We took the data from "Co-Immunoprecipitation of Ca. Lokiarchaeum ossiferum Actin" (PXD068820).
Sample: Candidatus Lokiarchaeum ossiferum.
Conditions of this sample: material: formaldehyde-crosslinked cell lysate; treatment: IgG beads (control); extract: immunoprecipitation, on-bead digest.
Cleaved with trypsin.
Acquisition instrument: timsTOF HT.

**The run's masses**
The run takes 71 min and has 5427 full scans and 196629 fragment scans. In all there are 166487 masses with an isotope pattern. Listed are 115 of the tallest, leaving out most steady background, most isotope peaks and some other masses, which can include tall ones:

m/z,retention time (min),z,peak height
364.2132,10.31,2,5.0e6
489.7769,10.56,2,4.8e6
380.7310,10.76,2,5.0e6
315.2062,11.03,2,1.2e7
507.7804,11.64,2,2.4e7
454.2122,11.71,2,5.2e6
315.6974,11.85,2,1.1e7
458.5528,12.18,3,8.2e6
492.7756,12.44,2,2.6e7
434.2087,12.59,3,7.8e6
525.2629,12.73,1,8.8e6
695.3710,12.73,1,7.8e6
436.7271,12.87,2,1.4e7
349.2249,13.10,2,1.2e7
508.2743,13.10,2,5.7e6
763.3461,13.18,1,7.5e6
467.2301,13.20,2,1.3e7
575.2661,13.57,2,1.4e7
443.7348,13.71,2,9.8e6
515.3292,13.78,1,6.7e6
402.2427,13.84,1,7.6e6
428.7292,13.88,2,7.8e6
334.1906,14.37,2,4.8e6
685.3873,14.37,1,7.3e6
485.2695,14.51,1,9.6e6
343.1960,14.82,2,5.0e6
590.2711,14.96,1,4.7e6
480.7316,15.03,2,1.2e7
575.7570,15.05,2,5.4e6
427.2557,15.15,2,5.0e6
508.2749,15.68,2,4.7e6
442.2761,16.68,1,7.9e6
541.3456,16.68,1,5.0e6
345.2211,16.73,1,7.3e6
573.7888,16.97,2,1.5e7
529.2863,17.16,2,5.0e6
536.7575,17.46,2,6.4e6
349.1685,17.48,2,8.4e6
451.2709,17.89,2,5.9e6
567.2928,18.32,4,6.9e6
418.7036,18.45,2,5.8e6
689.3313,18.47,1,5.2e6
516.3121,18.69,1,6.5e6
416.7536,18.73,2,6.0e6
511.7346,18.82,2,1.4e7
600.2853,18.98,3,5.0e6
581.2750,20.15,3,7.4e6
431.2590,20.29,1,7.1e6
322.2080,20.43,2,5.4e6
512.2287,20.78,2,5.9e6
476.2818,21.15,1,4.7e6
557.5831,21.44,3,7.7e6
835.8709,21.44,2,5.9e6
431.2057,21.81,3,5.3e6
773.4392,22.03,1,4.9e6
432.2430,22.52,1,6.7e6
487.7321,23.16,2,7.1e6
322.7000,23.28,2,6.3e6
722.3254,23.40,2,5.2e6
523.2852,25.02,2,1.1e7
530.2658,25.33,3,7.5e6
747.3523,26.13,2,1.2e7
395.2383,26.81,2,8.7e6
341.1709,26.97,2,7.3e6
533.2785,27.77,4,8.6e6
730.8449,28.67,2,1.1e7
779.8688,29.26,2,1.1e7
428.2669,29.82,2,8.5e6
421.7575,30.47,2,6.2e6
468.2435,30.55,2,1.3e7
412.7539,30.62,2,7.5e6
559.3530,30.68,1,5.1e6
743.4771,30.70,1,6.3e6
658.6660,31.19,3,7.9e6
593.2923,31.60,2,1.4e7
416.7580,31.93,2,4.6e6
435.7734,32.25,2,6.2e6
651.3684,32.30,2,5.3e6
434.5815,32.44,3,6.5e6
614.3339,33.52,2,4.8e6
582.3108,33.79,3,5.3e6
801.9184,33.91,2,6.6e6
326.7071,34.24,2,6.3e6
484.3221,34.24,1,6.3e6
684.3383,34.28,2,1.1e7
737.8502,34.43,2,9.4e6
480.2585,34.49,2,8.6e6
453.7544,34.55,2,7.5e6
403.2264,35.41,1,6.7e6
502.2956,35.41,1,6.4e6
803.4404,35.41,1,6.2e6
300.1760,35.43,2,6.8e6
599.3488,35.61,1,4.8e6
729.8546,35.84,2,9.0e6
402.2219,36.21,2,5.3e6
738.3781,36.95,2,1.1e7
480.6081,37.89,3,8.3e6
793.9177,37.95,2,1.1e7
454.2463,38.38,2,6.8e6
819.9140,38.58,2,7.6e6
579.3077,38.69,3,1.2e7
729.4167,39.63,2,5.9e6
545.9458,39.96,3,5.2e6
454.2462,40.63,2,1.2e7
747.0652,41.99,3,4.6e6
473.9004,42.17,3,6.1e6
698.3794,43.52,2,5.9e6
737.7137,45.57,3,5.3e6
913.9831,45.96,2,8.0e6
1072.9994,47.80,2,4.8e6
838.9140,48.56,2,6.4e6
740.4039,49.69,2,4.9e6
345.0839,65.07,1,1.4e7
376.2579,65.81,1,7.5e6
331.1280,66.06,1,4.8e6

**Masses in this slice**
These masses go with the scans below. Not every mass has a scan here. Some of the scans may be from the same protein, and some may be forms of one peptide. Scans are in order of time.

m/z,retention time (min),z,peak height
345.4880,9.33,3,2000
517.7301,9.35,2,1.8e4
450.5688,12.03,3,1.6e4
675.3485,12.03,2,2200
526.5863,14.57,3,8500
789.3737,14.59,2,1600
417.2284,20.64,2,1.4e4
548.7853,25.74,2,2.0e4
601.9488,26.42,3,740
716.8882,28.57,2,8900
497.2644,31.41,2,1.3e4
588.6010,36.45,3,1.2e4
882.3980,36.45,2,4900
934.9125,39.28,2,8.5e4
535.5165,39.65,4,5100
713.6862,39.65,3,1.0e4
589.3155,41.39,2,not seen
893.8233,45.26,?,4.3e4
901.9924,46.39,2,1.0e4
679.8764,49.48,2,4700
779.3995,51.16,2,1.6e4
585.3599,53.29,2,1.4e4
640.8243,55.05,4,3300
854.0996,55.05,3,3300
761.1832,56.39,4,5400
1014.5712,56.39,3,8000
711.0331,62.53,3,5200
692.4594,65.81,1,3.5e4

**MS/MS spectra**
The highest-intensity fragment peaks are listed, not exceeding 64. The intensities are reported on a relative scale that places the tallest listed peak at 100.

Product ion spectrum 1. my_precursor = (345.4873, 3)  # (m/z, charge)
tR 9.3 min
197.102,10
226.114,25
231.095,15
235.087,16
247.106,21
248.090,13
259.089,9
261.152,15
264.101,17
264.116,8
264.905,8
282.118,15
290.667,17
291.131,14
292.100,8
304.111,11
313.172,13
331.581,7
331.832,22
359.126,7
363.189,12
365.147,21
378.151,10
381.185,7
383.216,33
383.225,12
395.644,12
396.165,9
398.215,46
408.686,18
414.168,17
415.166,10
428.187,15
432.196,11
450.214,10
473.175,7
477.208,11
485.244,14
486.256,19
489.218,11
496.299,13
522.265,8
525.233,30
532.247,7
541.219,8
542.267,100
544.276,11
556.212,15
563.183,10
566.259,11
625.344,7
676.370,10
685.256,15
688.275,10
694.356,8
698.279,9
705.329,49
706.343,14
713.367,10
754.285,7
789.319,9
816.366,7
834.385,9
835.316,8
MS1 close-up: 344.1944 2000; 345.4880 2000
Rank 1: AEEYGSHNK [99%]
Interpreted peaks: 261.152: y2, 398.215: y3, 485.244: y4, 542.267: y5, 705.329: y6, 834.385: y7, 381.185: y3-NH3, 525.233: y5-NH3, 816.366: y7-H2O, 408.686: y7-H2O^2, 282.118: internal GSH

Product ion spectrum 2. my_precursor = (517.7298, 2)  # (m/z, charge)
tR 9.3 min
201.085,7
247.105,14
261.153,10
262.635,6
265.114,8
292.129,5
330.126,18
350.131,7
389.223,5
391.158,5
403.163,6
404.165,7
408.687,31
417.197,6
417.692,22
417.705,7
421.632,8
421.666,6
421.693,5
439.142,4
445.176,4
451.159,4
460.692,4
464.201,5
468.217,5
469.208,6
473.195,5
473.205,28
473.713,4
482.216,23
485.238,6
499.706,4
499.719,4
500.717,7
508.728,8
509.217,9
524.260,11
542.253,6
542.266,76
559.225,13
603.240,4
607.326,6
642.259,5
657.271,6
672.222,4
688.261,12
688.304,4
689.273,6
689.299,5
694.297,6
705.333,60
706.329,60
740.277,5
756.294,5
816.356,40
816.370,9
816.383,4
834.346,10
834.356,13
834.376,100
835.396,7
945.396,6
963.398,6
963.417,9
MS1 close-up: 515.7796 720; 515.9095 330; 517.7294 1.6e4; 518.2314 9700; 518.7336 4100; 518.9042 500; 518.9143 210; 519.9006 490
The same neutral mass as scan 1, in a different charge state and at about the same time. Shared peaks include that scan's y2, y4, y5, y6 and y7.
Rank 1: AEEYGSHNK [99%]
Interpreted peaks: 261.153: y2, 485.238: y4, 542.266: y5, 705.333: y6, 834.376: y7, 417.692: y7^2, 963.417: y8, 482.216: y8^2, 201.085: b2, 330.126: b3, 468.217: y4-NH3, 524.260: y5-H2O, 262.635: y5-H2O^2, 688.304: y6-NH3, 816.370: y7-H2O, 408.687: y7-H2O^2, 945.396: y8-H2O, 473.205: y8-H2O^2, 756.294: b7-H2O, 508.728: precursor-H2O^2, 509.217: precursor-NH3^2, 350.131: internal EYG

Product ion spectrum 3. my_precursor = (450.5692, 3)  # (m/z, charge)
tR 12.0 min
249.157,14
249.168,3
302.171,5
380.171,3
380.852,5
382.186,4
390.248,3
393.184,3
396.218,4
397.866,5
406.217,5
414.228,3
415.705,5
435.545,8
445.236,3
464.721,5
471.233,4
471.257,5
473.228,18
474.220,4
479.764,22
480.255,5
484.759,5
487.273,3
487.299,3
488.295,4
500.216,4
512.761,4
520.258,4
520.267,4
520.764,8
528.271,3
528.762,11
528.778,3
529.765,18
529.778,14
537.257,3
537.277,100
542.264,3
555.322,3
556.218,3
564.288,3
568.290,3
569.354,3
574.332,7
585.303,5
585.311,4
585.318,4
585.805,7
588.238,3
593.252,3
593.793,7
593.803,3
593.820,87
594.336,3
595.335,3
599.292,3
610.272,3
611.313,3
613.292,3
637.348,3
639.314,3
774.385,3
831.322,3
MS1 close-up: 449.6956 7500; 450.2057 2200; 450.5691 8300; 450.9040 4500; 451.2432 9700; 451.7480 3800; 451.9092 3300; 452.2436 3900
Rank 1: YLDNNRSPSRK [99%]
Interpreted peaks: 390.248: y3, 487.299: y4, 574.332: y5, 479.764: y8^2, 537.277: y9^2, 593.820: y10^2, 396.218: y10^3, 414.228: y7-NH3^2, 528.271: y9-H2O^2, 528.762: y9-NH3^2, 585.303: y10-NH3^2, 380.171: b6-NH3^2, 528.778: y9-H2O^2 iso1, 585.805: y10-NH3^2 iso1

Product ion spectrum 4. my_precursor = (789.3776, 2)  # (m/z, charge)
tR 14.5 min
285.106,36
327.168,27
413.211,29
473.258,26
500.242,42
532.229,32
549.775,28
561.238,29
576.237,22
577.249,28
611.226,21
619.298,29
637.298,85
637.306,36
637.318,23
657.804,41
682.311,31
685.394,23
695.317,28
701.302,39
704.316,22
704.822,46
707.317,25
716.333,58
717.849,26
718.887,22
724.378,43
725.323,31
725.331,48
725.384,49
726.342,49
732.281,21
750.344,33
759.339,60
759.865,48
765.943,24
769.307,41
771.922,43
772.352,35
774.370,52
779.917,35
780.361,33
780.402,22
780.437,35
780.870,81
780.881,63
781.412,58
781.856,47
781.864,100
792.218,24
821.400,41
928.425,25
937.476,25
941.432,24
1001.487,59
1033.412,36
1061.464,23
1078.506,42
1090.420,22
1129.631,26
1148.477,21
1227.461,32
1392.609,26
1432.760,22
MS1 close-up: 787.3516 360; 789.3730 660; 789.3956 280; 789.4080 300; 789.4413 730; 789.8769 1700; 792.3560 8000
Rank 1: AVNYELNHHSHEK [99%]
Interpreted peaks: 413.211: y3, 500.242: y4, 637.306: y5, 774.370: y6, 1001.487: y8, 704.316: y11^2, 941.432: b8, 1078.506: b9, 716.333: b12^2, 619.298: y5-H2O, 695.317: y11-H2O^2, 1061.464: b9-NH3, 707.317: b12-H2O^2, 780.361: precursor-H2O^2, 780.870: precursor-NH3^2

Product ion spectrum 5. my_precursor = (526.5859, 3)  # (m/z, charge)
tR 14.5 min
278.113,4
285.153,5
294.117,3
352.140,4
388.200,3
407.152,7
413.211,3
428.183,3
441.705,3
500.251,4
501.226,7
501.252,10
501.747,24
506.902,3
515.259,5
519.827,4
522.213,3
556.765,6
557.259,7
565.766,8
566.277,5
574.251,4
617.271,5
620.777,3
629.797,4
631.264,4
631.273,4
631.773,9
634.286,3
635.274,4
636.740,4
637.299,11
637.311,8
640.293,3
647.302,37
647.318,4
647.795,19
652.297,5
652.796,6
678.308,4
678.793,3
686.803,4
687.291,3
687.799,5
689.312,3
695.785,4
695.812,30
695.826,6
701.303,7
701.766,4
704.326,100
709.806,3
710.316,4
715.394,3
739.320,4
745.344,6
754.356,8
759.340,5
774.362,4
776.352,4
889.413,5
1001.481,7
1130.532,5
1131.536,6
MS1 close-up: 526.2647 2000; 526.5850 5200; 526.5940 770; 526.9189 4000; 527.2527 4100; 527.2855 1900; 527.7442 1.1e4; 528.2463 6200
Same neutral mass as scan 4, in a different charge state and at about the same time. Recurring here: scan 4's y3, y4, y5, y6, y8 and y11^2.
Rank 1: AVNYELNHHSHEK [99%]
Interpreted peaks: 413.211: y3, 500.251: y4, 637.311: y5, 774.362: y6, 1001.481: y8, 501.252: y8^2, 1130.532: y9, 565.766: y9^2, 647.302: y10^2, 704.326: y11^2, 285.153: b3, 556.765: y9-H2O^2, 557.259: y9-NH3^2, 695.812: y11-NH3^2, 745.344: y12-NH3^2, 278.113: internal NY, 407.152: internal NYE, 1131.536: y9 iso1

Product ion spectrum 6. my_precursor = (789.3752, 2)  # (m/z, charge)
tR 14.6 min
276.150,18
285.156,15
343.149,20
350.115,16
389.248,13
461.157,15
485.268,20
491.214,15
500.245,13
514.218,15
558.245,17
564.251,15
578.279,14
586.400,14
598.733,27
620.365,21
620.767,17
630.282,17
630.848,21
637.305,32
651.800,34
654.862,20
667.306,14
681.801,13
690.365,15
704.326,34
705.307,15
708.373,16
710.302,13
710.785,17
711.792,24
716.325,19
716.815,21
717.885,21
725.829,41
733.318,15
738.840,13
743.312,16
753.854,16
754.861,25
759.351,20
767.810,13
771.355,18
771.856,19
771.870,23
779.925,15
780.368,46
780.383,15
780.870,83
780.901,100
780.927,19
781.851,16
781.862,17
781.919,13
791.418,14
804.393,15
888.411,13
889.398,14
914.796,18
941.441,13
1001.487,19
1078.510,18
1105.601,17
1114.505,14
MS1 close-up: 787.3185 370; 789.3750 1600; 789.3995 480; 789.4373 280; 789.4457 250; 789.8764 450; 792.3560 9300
Same neutral mass as scan 5, at another charge and at about the same time. The peaks in common include scan 5's b3, y4, y5, y8 and y11^2.
Rank 1: AVNYELNHHSHEK [99%]
Interpreted peaks: 500.245: y4, 637.305: y5, 888.411: y7, 1001.487: y8, 704.326: y11^2, 753.854: y12^2, 285.156: b3, 804.393: b7, 941.441: b8, 1078.510: b9, 651.800: b11^2, 716.325: b12^2, 780.368: precursor-H2O^2, 780.870: precursor-NH3^2

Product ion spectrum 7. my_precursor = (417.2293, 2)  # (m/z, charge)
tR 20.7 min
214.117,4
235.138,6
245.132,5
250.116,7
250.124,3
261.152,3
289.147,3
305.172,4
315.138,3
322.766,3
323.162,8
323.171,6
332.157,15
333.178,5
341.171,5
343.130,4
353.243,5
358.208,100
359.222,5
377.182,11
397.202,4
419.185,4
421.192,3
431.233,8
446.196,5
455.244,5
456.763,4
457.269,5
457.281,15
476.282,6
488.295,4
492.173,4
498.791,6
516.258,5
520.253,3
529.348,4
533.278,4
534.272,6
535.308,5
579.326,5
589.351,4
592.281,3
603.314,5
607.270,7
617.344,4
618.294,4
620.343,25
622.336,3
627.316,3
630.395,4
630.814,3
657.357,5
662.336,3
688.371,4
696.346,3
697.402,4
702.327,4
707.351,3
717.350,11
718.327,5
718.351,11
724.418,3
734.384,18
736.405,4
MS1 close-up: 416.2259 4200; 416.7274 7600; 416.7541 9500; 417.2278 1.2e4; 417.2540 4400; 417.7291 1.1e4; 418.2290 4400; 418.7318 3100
Rank 1: VNYVPNK [98%]
Interpreted peaks: 261.152: y2, 358.208: y3, 457.281: y4, 620.343: y5, 734.384: y6, 214.117: b2, 377.182: b3, 603.314: y5-NH3, 717.350: y6-NH3

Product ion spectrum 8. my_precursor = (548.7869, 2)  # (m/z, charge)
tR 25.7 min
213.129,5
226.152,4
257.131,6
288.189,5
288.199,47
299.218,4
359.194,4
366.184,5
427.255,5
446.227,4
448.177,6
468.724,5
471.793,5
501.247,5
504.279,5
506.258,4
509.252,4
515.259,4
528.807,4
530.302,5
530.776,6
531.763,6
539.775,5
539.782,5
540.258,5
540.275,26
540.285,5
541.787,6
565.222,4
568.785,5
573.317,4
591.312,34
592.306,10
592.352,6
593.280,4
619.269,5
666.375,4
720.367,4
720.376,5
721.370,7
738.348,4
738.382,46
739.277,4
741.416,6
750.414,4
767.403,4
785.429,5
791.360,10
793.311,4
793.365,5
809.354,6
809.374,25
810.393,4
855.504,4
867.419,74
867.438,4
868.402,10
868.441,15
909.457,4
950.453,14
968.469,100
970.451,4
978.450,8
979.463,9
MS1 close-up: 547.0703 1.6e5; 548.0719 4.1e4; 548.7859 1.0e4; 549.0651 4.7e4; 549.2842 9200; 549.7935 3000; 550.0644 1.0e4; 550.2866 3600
Rank 1: KTEFSTDLR [99%]
Interpreted peaks: 288.199: y2, 504.279: y4, 591.312: y5, 738.382: y6, 867.419: y7, 968.469: y8, 359.194: b3, 506.258: b4, 809.374: b7, 720.367: y6-H2O, 950.453: y8-H2O, 791.360: b7-H2O, 539.782: precursor-H2O^2, 540.275: precursor-NH3^2, 540.285: precursor-H2O^2 iso1

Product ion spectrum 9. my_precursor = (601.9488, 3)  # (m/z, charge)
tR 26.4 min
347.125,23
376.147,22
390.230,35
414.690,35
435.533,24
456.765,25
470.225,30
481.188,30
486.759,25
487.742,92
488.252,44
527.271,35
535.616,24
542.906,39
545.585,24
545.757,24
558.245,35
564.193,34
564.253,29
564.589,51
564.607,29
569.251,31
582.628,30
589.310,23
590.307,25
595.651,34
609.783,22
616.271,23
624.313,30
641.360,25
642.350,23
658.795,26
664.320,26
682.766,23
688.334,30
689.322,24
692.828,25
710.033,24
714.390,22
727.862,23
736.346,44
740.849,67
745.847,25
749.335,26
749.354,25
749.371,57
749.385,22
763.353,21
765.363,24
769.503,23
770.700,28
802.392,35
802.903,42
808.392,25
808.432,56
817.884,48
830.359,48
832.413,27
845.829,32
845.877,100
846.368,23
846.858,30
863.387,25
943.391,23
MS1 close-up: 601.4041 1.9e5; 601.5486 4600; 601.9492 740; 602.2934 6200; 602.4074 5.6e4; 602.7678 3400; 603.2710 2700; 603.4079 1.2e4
Rank 1: IPDYPEDPQTDEEKK [90%]
Interpreted peaks: 749.371: y6, 487.742: y8^2, 609.783: y10^2, 845.877: y14^2, 564.253: y14^3, 830.359: b7, 564.589: y14^3 iso1

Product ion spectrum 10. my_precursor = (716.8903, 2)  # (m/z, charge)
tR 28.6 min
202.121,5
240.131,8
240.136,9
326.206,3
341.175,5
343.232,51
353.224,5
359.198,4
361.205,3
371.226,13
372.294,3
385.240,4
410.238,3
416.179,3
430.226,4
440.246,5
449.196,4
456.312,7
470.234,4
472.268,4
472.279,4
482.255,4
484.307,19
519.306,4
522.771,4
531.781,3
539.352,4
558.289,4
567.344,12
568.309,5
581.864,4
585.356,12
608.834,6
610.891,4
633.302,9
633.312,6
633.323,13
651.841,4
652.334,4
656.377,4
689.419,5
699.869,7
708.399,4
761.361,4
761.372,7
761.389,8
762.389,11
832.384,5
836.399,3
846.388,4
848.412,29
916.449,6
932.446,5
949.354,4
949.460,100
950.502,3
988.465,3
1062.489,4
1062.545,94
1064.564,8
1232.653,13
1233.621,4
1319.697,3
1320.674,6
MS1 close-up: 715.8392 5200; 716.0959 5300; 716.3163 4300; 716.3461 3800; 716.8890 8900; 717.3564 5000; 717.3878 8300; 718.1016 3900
Rank 1: ISGIITSQSQEAAK [99%]
Interpreted peaks: 633.323: y6, 761.372: y7, 848.412: y8, 949.460: y9, 1062.545: y10, 531.781: y10^2, 1232.653: y12, 1319.697: y13, 371.226: b4, 484.307: b5, 585.356: b6, 932.446: y9-NH3, 522.771: y10-H2O^2, 651.841: y13-NH3^2, 240.136: b3-H2O, 353.224: b4-H2O, 567.344: b6-H2O, 343.232: a4, 416.179: internal SQEA

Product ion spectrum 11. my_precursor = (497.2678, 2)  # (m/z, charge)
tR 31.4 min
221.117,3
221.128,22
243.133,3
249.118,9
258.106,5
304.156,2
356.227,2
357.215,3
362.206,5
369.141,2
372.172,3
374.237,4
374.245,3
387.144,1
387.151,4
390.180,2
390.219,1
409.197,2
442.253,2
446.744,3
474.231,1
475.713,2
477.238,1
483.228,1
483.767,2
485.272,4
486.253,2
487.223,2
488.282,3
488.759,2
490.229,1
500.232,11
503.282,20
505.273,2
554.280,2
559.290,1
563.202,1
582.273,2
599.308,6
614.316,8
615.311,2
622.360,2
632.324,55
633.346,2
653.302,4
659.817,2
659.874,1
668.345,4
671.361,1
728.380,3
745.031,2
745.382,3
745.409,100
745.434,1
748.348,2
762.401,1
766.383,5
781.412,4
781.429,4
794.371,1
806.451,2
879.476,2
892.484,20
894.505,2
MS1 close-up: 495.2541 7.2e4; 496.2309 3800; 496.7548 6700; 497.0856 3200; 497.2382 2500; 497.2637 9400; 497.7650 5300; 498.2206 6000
Rank 1: TFLEEQVK [99%]
Interpreted peaks: 374.237: y3, 503.282: y4, 632.324: y5, 745.409: y6, 892.484: y7, 446.744: y7^2, 362.206: b3, 748.348: b6, 356.227: y3-H2O, 357.215: y3-NH3, 485.272: y4-H2O, 486.253: y4-NH3, 614.316: y5-H2O, 728.380: y6-NH3, 221.128: a2, 488.759: precursor-NH3^2, 243.133: internal LE, 258.106: internal EQ, 369.141: internal EEQ-H2O, 387.151: internal EEQ, 500.232: internal LEEQ

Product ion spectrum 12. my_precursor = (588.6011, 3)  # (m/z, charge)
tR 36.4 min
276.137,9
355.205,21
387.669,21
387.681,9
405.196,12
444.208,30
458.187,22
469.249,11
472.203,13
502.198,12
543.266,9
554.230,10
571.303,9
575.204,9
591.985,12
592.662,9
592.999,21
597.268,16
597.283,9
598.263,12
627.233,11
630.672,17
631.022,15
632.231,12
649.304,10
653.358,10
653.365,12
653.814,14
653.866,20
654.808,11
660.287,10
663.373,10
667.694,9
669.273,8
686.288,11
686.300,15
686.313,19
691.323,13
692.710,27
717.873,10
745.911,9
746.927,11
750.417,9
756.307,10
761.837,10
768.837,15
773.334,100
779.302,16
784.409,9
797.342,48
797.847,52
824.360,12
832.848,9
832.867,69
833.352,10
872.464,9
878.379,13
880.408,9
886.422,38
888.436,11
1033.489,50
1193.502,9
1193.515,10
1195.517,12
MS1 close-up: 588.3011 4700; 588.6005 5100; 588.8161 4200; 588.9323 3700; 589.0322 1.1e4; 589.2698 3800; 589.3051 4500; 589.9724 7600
Rank 1: VAGDDLC(+57.02)FISGC(+57.02)NHAK [99%]
Interpreted peaks: 355.205: y3, 469.249: y4, 686.300: y6, 773.334: y7, 886.422: y8, 1033.489: y9, 1193.515: y10, 597.268: y10^2, 653.814: y11^2, 768.837: y13^2, 797.342: y14^2, 832.867: y15^2, 458.187: b5, 878.379: b8, 669.273: y6-NH3, 756.307: y7-NH3, 824.360: y15-NH3^2, 797.847: y14^2 iso1

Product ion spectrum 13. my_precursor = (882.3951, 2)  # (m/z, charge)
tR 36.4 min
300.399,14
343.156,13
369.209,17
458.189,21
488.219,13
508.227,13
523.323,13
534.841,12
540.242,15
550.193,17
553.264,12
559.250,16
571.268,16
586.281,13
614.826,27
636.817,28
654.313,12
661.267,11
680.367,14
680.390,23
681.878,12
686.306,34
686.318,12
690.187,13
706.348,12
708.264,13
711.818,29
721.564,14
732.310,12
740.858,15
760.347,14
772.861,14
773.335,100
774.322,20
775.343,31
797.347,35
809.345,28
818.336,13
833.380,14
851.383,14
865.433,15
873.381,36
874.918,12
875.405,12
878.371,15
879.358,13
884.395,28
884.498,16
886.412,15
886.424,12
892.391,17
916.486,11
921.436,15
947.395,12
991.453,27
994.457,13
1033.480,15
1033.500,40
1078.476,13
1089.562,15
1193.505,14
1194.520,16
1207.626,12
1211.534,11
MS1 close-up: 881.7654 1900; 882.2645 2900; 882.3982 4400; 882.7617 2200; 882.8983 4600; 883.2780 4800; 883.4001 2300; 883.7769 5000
Same neutral mass as scan 12, at another charge and at about the same time. Recurring here: that scan's b5, b8, y6, y7, y8, y9, y10 and y14^2.
Rank 1: VAGDDLC(+57.02)FISGC(+57.02)NHAK [99%]
Interpreted peaks: 686.306: y6, 773.335: y7, 886.424: y8, 1033.480: y9, 1193.505: y10, 797.347: y14^2, 343.156: b4, 458.189: b5, 571.268: b6, 878.371: b8, 991.453: b9, 1078.476: b10, 809.345: b15^2, 553.264: b6-H2O, 873.381: precursor-H2O^2

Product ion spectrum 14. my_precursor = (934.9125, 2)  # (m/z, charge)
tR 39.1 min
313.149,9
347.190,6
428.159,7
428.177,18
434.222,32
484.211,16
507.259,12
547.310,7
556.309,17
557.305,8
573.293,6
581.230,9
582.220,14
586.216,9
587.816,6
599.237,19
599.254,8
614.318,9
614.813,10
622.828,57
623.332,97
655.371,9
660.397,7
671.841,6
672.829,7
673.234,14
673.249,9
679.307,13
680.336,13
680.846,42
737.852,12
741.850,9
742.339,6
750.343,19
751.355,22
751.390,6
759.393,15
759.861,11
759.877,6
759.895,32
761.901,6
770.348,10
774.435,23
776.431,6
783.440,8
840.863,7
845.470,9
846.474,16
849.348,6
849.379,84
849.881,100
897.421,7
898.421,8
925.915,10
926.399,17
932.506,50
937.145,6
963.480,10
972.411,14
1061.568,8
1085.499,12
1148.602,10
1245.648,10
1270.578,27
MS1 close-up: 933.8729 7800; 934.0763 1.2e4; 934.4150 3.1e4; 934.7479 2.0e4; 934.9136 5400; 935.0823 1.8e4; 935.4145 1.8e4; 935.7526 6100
Rank 1: GNPNTDPEFFAGDC(+57.02)TVK [90%]
Interpreted peaks: 507.259: y4, 679.307: y6, 750.343: y7, 897.421: y8, 1270.578: y11, 849.379: y15^2, 484.211: b5, 599.237: b6, 972.411: b9, 840.863: y15-NH3^2, 581.230: b6-H2O, 582.220: b6-NH3, 925.915: precursor-H2O^2, 926.399: precursor-NH3^2, 313.149: internal PNT, 428.177: internal PNTD, 849.881: y15^2 iso1, 898.421: y8 iso1

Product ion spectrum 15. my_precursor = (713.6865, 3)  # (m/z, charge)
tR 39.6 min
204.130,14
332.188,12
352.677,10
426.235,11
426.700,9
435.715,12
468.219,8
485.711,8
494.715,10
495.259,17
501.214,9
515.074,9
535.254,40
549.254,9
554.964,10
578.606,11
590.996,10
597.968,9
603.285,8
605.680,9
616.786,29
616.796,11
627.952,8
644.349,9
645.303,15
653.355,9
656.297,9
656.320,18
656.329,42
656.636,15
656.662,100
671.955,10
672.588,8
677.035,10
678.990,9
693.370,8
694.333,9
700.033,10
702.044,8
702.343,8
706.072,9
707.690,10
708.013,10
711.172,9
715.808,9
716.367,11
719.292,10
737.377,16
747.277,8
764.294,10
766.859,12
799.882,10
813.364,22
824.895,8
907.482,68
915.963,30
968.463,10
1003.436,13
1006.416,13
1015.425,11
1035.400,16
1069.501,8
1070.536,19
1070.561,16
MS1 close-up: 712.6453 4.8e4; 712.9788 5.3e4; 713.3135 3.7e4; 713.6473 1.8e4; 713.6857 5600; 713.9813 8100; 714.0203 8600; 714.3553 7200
Rank 1: TAHSKPGNEFYGLEIYQGK [90%]
Interpreted peaks: 332.188: y3, 495.259: y4, 737.377: y6, 907.482: y8, 1070.561: y9, 656.320: y17^3, 1069.501: b10, 535.254: b10^2, 616.786: b11^2, 645.303: b12^2, 968.463: b17^2, 707.690: precursor-H2O^3, 708.013: precursor-NH3^3

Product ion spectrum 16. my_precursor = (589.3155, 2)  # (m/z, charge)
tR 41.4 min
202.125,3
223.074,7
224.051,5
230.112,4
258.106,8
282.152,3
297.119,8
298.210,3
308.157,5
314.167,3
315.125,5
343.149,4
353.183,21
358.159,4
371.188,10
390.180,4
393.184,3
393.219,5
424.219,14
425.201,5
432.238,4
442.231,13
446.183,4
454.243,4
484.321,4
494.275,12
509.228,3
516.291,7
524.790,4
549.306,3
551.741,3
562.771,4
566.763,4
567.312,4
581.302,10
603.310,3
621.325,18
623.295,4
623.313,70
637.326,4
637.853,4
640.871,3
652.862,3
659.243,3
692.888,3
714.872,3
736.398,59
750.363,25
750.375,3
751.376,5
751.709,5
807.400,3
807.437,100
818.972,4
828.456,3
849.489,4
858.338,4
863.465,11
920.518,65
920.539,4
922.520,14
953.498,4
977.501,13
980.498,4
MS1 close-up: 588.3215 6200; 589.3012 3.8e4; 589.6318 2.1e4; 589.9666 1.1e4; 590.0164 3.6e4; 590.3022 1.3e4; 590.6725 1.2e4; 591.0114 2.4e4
Rank 1: EQIAIETFAR [99%]
Interpreted peaks: 393.219: y3, 494.275: y4, 623.313: y5, 736.398: y6, 807.437: y7, 920.518: y8, 524.790: y9^2, 258.106: b2, 371.188: b3, 442.231: b4, 353.183: b3-H2O, 424.219: b4-H2O, 425.201: b4-NH3, 230.112: a2, 298.210: internal IAI

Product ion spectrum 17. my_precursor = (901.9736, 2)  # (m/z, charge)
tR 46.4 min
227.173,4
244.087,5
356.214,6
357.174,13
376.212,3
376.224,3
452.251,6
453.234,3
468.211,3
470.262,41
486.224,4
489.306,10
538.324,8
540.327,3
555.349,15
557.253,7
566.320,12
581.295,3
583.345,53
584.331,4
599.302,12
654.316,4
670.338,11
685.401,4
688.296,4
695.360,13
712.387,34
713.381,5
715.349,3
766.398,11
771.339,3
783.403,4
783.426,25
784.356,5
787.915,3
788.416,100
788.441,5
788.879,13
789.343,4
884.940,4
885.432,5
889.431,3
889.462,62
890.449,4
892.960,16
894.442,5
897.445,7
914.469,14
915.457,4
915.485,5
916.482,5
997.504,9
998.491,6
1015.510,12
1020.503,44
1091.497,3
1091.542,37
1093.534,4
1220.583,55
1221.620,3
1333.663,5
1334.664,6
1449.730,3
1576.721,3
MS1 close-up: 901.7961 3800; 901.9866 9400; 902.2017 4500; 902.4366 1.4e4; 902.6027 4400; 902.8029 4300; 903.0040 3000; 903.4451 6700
Rank 1: IIENIEAMTPSDLGTAK [99%]
Interpreted peaks: 376.224: y4, 489.306: y5, 788.416: y8, 889.462: y9, 1020.503: y10, 1091.542: y11, 1220.583: y12, 1333.663: y13, 788.879: y15^2, 227.173: b2, 356.214: b3, 470.262: b4, 583.345: b5, 712.387: b6, 783.426: b7, 914.469: b8, 1015.510: b9, 715.349: y14-H2O^2, 452.251: b4-H2O, 453.234: b4-NH3, 566.320: b5-NH3, 695.360: b6-NH3, 766.398: b7-NH3, 897.445: b8-NH3, 997.504: b9-H2O, 998.491: b9-NH3, 555.349: a5, 892.960: precursor-H2O^2, 357.174: internal IEN, 1334.664: y13 iso1

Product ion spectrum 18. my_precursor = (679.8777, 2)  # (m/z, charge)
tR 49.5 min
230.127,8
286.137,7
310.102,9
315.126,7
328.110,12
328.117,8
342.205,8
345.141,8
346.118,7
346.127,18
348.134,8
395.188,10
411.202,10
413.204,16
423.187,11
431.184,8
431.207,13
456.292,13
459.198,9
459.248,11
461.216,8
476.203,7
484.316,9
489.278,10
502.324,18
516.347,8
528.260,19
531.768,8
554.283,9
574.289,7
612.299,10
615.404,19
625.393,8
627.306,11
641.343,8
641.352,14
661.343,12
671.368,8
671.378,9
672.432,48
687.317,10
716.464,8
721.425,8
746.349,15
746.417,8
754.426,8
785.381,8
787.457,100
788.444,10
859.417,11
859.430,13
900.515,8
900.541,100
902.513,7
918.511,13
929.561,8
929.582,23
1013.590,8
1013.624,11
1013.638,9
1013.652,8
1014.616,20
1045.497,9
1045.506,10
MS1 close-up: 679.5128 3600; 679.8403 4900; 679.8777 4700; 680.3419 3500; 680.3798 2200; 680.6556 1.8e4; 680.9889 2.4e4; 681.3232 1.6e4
Rank 1: ESEIIDGIILEK [99%]
Interpreted peaks: 502.324: y4, 615.404: y5, 672.432: y6, 787.457: y7, 900.541: y8, 1013.624: y9, 346.127: b3, 687.317: b6, 484.316: y4-H2O, 328.117: b3-H2O, 554.283: b5-H2O, 671.368: precursor-NH3^2, 342.205: internal IID

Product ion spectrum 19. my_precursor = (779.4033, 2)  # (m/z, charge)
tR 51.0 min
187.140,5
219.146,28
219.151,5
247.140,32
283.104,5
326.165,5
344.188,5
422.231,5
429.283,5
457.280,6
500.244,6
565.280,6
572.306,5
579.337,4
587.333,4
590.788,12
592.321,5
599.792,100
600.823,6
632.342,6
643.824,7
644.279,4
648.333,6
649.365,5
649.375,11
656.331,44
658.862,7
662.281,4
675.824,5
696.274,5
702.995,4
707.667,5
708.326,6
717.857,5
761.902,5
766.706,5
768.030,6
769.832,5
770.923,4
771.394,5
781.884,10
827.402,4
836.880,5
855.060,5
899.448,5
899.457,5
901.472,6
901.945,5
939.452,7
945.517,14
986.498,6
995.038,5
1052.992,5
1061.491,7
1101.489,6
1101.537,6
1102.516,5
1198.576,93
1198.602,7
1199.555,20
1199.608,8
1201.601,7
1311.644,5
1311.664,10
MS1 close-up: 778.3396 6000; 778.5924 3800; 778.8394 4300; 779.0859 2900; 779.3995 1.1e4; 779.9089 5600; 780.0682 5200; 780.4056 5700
Rank 1: FVIPDSSYAGVFQK [90%]
Interpreted peaks: 649.365: y6, 899.457: y8, 986.498: y9, 1101.537: y10, 1198.576: y11, 599.792: y11^2, 1311.664: y12, 656.331: y12^2, 247.140: b2, 457.280: b4, 572.306: b5, 632.342: y6-NH3, 590.788: y11-H2O^2, 219.151: a2, 429.283: a4

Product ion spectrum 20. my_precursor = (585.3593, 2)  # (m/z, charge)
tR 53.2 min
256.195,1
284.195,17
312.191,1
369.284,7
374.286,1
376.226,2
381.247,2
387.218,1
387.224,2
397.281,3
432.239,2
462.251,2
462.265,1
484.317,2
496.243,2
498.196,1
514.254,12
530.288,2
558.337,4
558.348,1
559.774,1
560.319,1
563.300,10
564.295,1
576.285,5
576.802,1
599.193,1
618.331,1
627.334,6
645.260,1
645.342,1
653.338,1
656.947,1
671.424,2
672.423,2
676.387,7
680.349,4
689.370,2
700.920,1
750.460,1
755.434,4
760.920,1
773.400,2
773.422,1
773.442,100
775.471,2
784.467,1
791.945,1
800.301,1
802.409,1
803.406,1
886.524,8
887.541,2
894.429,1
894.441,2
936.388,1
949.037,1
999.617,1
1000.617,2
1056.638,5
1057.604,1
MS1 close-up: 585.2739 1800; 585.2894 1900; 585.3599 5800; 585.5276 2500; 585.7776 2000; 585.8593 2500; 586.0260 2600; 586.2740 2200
Rank 1: LGLIPITSDLK [99%]
Interpreted peaks: 462.251: y4, 563.300: y5, 676.387: y6, 773.442: y7, 387.224: y7^2, 886.524: y8, 999.617: y9, 1056.638: y10, 284.195: b3, 397.281: b4, 755.434: y7-H2O, 369.284: a4, 312.191: internal PIT, 381.247: internal GLIP, 514.254: internal PITSD, 627.334: internal PITSDL

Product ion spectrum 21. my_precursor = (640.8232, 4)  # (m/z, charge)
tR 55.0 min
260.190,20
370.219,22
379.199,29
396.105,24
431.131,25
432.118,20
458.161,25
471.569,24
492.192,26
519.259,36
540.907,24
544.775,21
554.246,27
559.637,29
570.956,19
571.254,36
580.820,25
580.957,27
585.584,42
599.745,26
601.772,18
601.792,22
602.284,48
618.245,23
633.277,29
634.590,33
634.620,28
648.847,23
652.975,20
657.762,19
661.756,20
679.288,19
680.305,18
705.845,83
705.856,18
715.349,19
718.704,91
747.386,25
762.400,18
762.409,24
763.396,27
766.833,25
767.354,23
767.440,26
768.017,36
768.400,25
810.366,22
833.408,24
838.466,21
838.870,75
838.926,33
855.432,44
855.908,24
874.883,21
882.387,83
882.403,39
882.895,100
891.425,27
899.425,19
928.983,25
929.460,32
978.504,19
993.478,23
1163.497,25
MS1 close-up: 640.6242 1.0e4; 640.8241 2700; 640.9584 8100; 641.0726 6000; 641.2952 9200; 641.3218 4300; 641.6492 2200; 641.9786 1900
Rank 1: TTGFPTVFWLDENRAHDAELIK [90%]
Interpreted peaks: 705.856: y12^2, 762.400: y13^2, 855.432: y14^2, 928.983: y15^2, 978.504: y16^2, 718.704: y18^3, 833.408: b8-H2O

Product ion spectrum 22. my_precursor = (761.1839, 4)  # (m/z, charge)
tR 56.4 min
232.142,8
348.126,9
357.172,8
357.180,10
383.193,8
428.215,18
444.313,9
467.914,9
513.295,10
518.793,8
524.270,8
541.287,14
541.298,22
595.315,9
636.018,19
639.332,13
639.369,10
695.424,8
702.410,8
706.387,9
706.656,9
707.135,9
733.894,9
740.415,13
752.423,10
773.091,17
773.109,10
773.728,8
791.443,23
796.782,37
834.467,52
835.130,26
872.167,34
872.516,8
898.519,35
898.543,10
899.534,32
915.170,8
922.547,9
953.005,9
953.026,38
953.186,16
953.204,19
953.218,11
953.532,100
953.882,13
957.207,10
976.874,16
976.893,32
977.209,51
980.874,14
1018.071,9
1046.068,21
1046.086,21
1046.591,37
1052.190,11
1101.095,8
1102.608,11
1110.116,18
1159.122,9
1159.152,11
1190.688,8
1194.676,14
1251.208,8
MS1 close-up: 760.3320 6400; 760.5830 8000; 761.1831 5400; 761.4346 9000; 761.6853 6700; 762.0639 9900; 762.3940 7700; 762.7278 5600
Rank 1: IANELLAVQGKPIDIGGYYKPVEELAIK [90%]
Interpreted peaks: 444.313: y4, 702.410: y6, 898.519: y8, 733.894: y13^2, 953.026: y17^2, 1159.152: y21^2, 773.091: y21^3, 1194.676: y22^2, 796.782: y22^3, 1251.208: y23^2, 834.467: y23^3, 872.167: y24^3, 915.170: y25^3, 953.204: y26^3, 976.874: y27^3, 428.215: b4, 541.298: b5, 1101.095: y20-NH3^2, 524.270: b5-NH3, 639.332: internal PVEELA, 977.209: y27^3 iso1

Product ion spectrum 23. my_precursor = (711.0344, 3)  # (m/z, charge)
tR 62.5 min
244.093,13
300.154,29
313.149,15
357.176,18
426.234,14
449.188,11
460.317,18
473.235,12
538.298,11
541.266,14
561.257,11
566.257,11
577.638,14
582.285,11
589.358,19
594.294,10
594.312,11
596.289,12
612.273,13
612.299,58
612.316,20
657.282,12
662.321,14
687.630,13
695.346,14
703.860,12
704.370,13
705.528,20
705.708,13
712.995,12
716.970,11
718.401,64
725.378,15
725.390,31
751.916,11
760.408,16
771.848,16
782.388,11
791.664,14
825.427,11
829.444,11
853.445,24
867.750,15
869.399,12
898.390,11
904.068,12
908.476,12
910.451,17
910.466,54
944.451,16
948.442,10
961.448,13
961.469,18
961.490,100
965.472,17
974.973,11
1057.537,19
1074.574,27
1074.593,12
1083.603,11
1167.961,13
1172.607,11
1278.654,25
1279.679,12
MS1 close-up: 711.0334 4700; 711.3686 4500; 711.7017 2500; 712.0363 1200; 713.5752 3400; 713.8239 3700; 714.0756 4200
Rank 1: IADPSQIQGFLDQEESILK [99%]
Interpreted peaks: 460.317: y4, 589.358: y5, 718.401: y6, 961.490: y8, 1074.574: y9, 1278.654: y11, 703.860: y12^2, 760.408: y13^2, 300.154: b3, 612.299: b6, 725.378: b7, 853.445: b8, 910.466: b9, 1057.537: b10, 829.444: y7-NH3, 944.451: y8-NH3, 695.346: y12-NH3^2, 965.472: y17-NH3^2, 594.294: b6-H2O, 244.093: internal DQ, 357.176: internal LDQ, 426.234: internal PSQI

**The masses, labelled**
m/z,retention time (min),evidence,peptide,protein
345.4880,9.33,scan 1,AEEYGSHNK,Isocitrate dehydrogenase (NADP(+)) (A0ABY6HMJ4)
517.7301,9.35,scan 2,AEEYGSHNK,Isocitrate dehydrogenase (NADP(+)) (A0ABY6HMJ4)
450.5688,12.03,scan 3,YLDNNRSPSRK,Isocitrate dehydrogenase (NADP(+)) (A0ABY6HMJ4)
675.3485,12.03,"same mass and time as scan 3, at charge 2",YLDNNRSPSRK,Isocitrate dehydrogenase (NADP(+)) (A0ABY6HMJ4)
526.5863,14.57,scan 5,AVNYELNHHSHEK,"H(2):CoB-CoM heterodisulfide,ferredoxin reductase subunit B (A0ABY6HV07)"
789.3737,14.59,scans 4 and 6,AVNYELNHHSHEK,"H(2):CoB-CoM heterodisulfide,ferredoxin reductase subunit B (A0ABY6HV07)"
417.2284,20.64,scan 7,VNYVPNK,rpo3
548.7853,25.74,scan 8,KTEFSTDLR,Thermosome subunit alpha (A0ABY6HW68)
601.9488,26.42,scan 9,IPDYPEDPQTDEEKK,Isocitrate dehydrogenase (NADP(+)) (A0ABY6HMJ4)
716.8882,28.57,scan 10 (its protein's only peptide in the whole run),ISGIITSQSQEAAK,MPN domain-containing protein (A0ABY6HNG4) (rests on one peptide)
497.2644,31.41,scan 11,TFLEEQVK,Isocitrate dehydrogenase (NADP(+)) (A0ABY6HMJ4)
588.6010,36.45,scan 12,VAGDDLC(+57.02)FISGC(+57.02)NHAK,Thermosome subunit alpha (A0ABY6HW68)
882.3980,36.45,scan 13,VAGDDLC(+57.02)FISGC(+57.02)NHAK,Thermosome subunit alpha (A0ABY6HW68)
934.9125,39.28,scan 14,GNPNTDPEFFAGDC(+57.02)TVK,SCP2 domain-containing protein (A0ABY6HND2)
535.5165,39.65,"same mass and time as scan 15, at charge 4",TAHSKPGNEFYGLEIYQGK,Thermosome subunit alpha (A0ABY6HW68)
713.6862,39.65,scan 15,TAHSKPGNEFYGLEIYQGK,Thermosome subunit alpha (A0ABY6HW68)
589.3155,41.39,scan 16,EQIAIETFAR,Thermosome subunit alpha (A0ABY6HW68)
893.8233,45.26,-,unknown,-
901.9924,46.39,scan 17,IIENIEAMTPSDLGTAK,Thermosome subunit alpha (A0ABY6HW68)
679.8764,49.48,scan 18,ESEIIDGIILEK,Thermosome subunit alpha (A0ABY6HW68)
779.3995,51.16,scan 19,FVIPDSSYAGVFQK,Isocitrate dehydrogenase (NADP(+)) (A0ABY6HMJ4)
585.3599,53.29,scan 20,LGLIPITSDLK,rpo3
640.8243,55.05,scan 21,TTGFPTVFWLDENRAHDAELIK,Isocitrate dehydrogenase (NADP(+)) (A0ABY6HMJ4)
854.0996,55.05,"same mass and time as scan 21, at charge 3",TTGFPTVFWLDENRAHDAELIK,Isocitrate dehydrogenase (NADP(+)) (A0ABY6HMJ4)
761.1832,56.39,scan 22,IANELLAVQGKPIDIGGYYKPVEELAIK,Isocitrate dehydrogenase (NADP(+)) (A0ABY6HMJ4)
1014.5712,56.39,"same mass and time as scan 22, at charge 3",IANELLAVQGKPIDIGGYYKPVEELAIK,Isocitrate dehydrogenase (NADP(+)) (A0ABY6HMJ4)
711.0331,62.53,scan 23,IADPSQIQGFLDQEESILK,Thermosome subunit alpha (A0ABY6HW68)
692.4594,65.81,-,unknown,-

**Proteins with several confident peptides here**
- Scans 1, 2, 3, 9, 11, 19, 21 and 22: 7 peptides of Isocitrate dehydrogenase (NADP(+)) (NEF87_000071, A0ABY6HMJ4). These scans cover residues 109-123, 238-245, 379-392, 421-429, 483-504, 644-654 and 702-729 of its 744 residues.
- Scans 7 and 20: 2 peptides of DNA-directed RNA polymerase subunit Rpo3 (rpo3, A0ABY6HYW1). These scans cover residues 97-107 and 262-268 of its 318 residues.
- Scans 8, 12, 13, 15, 16, 17, 18 and 23: 7 peptides of Thermosome subunit alpha (NEF87_004053, A0ABY6HW68). These scans cover residues 209-220, 247-274, 329-345, 352-367, 430-439 and 465-483 of its 545 residues.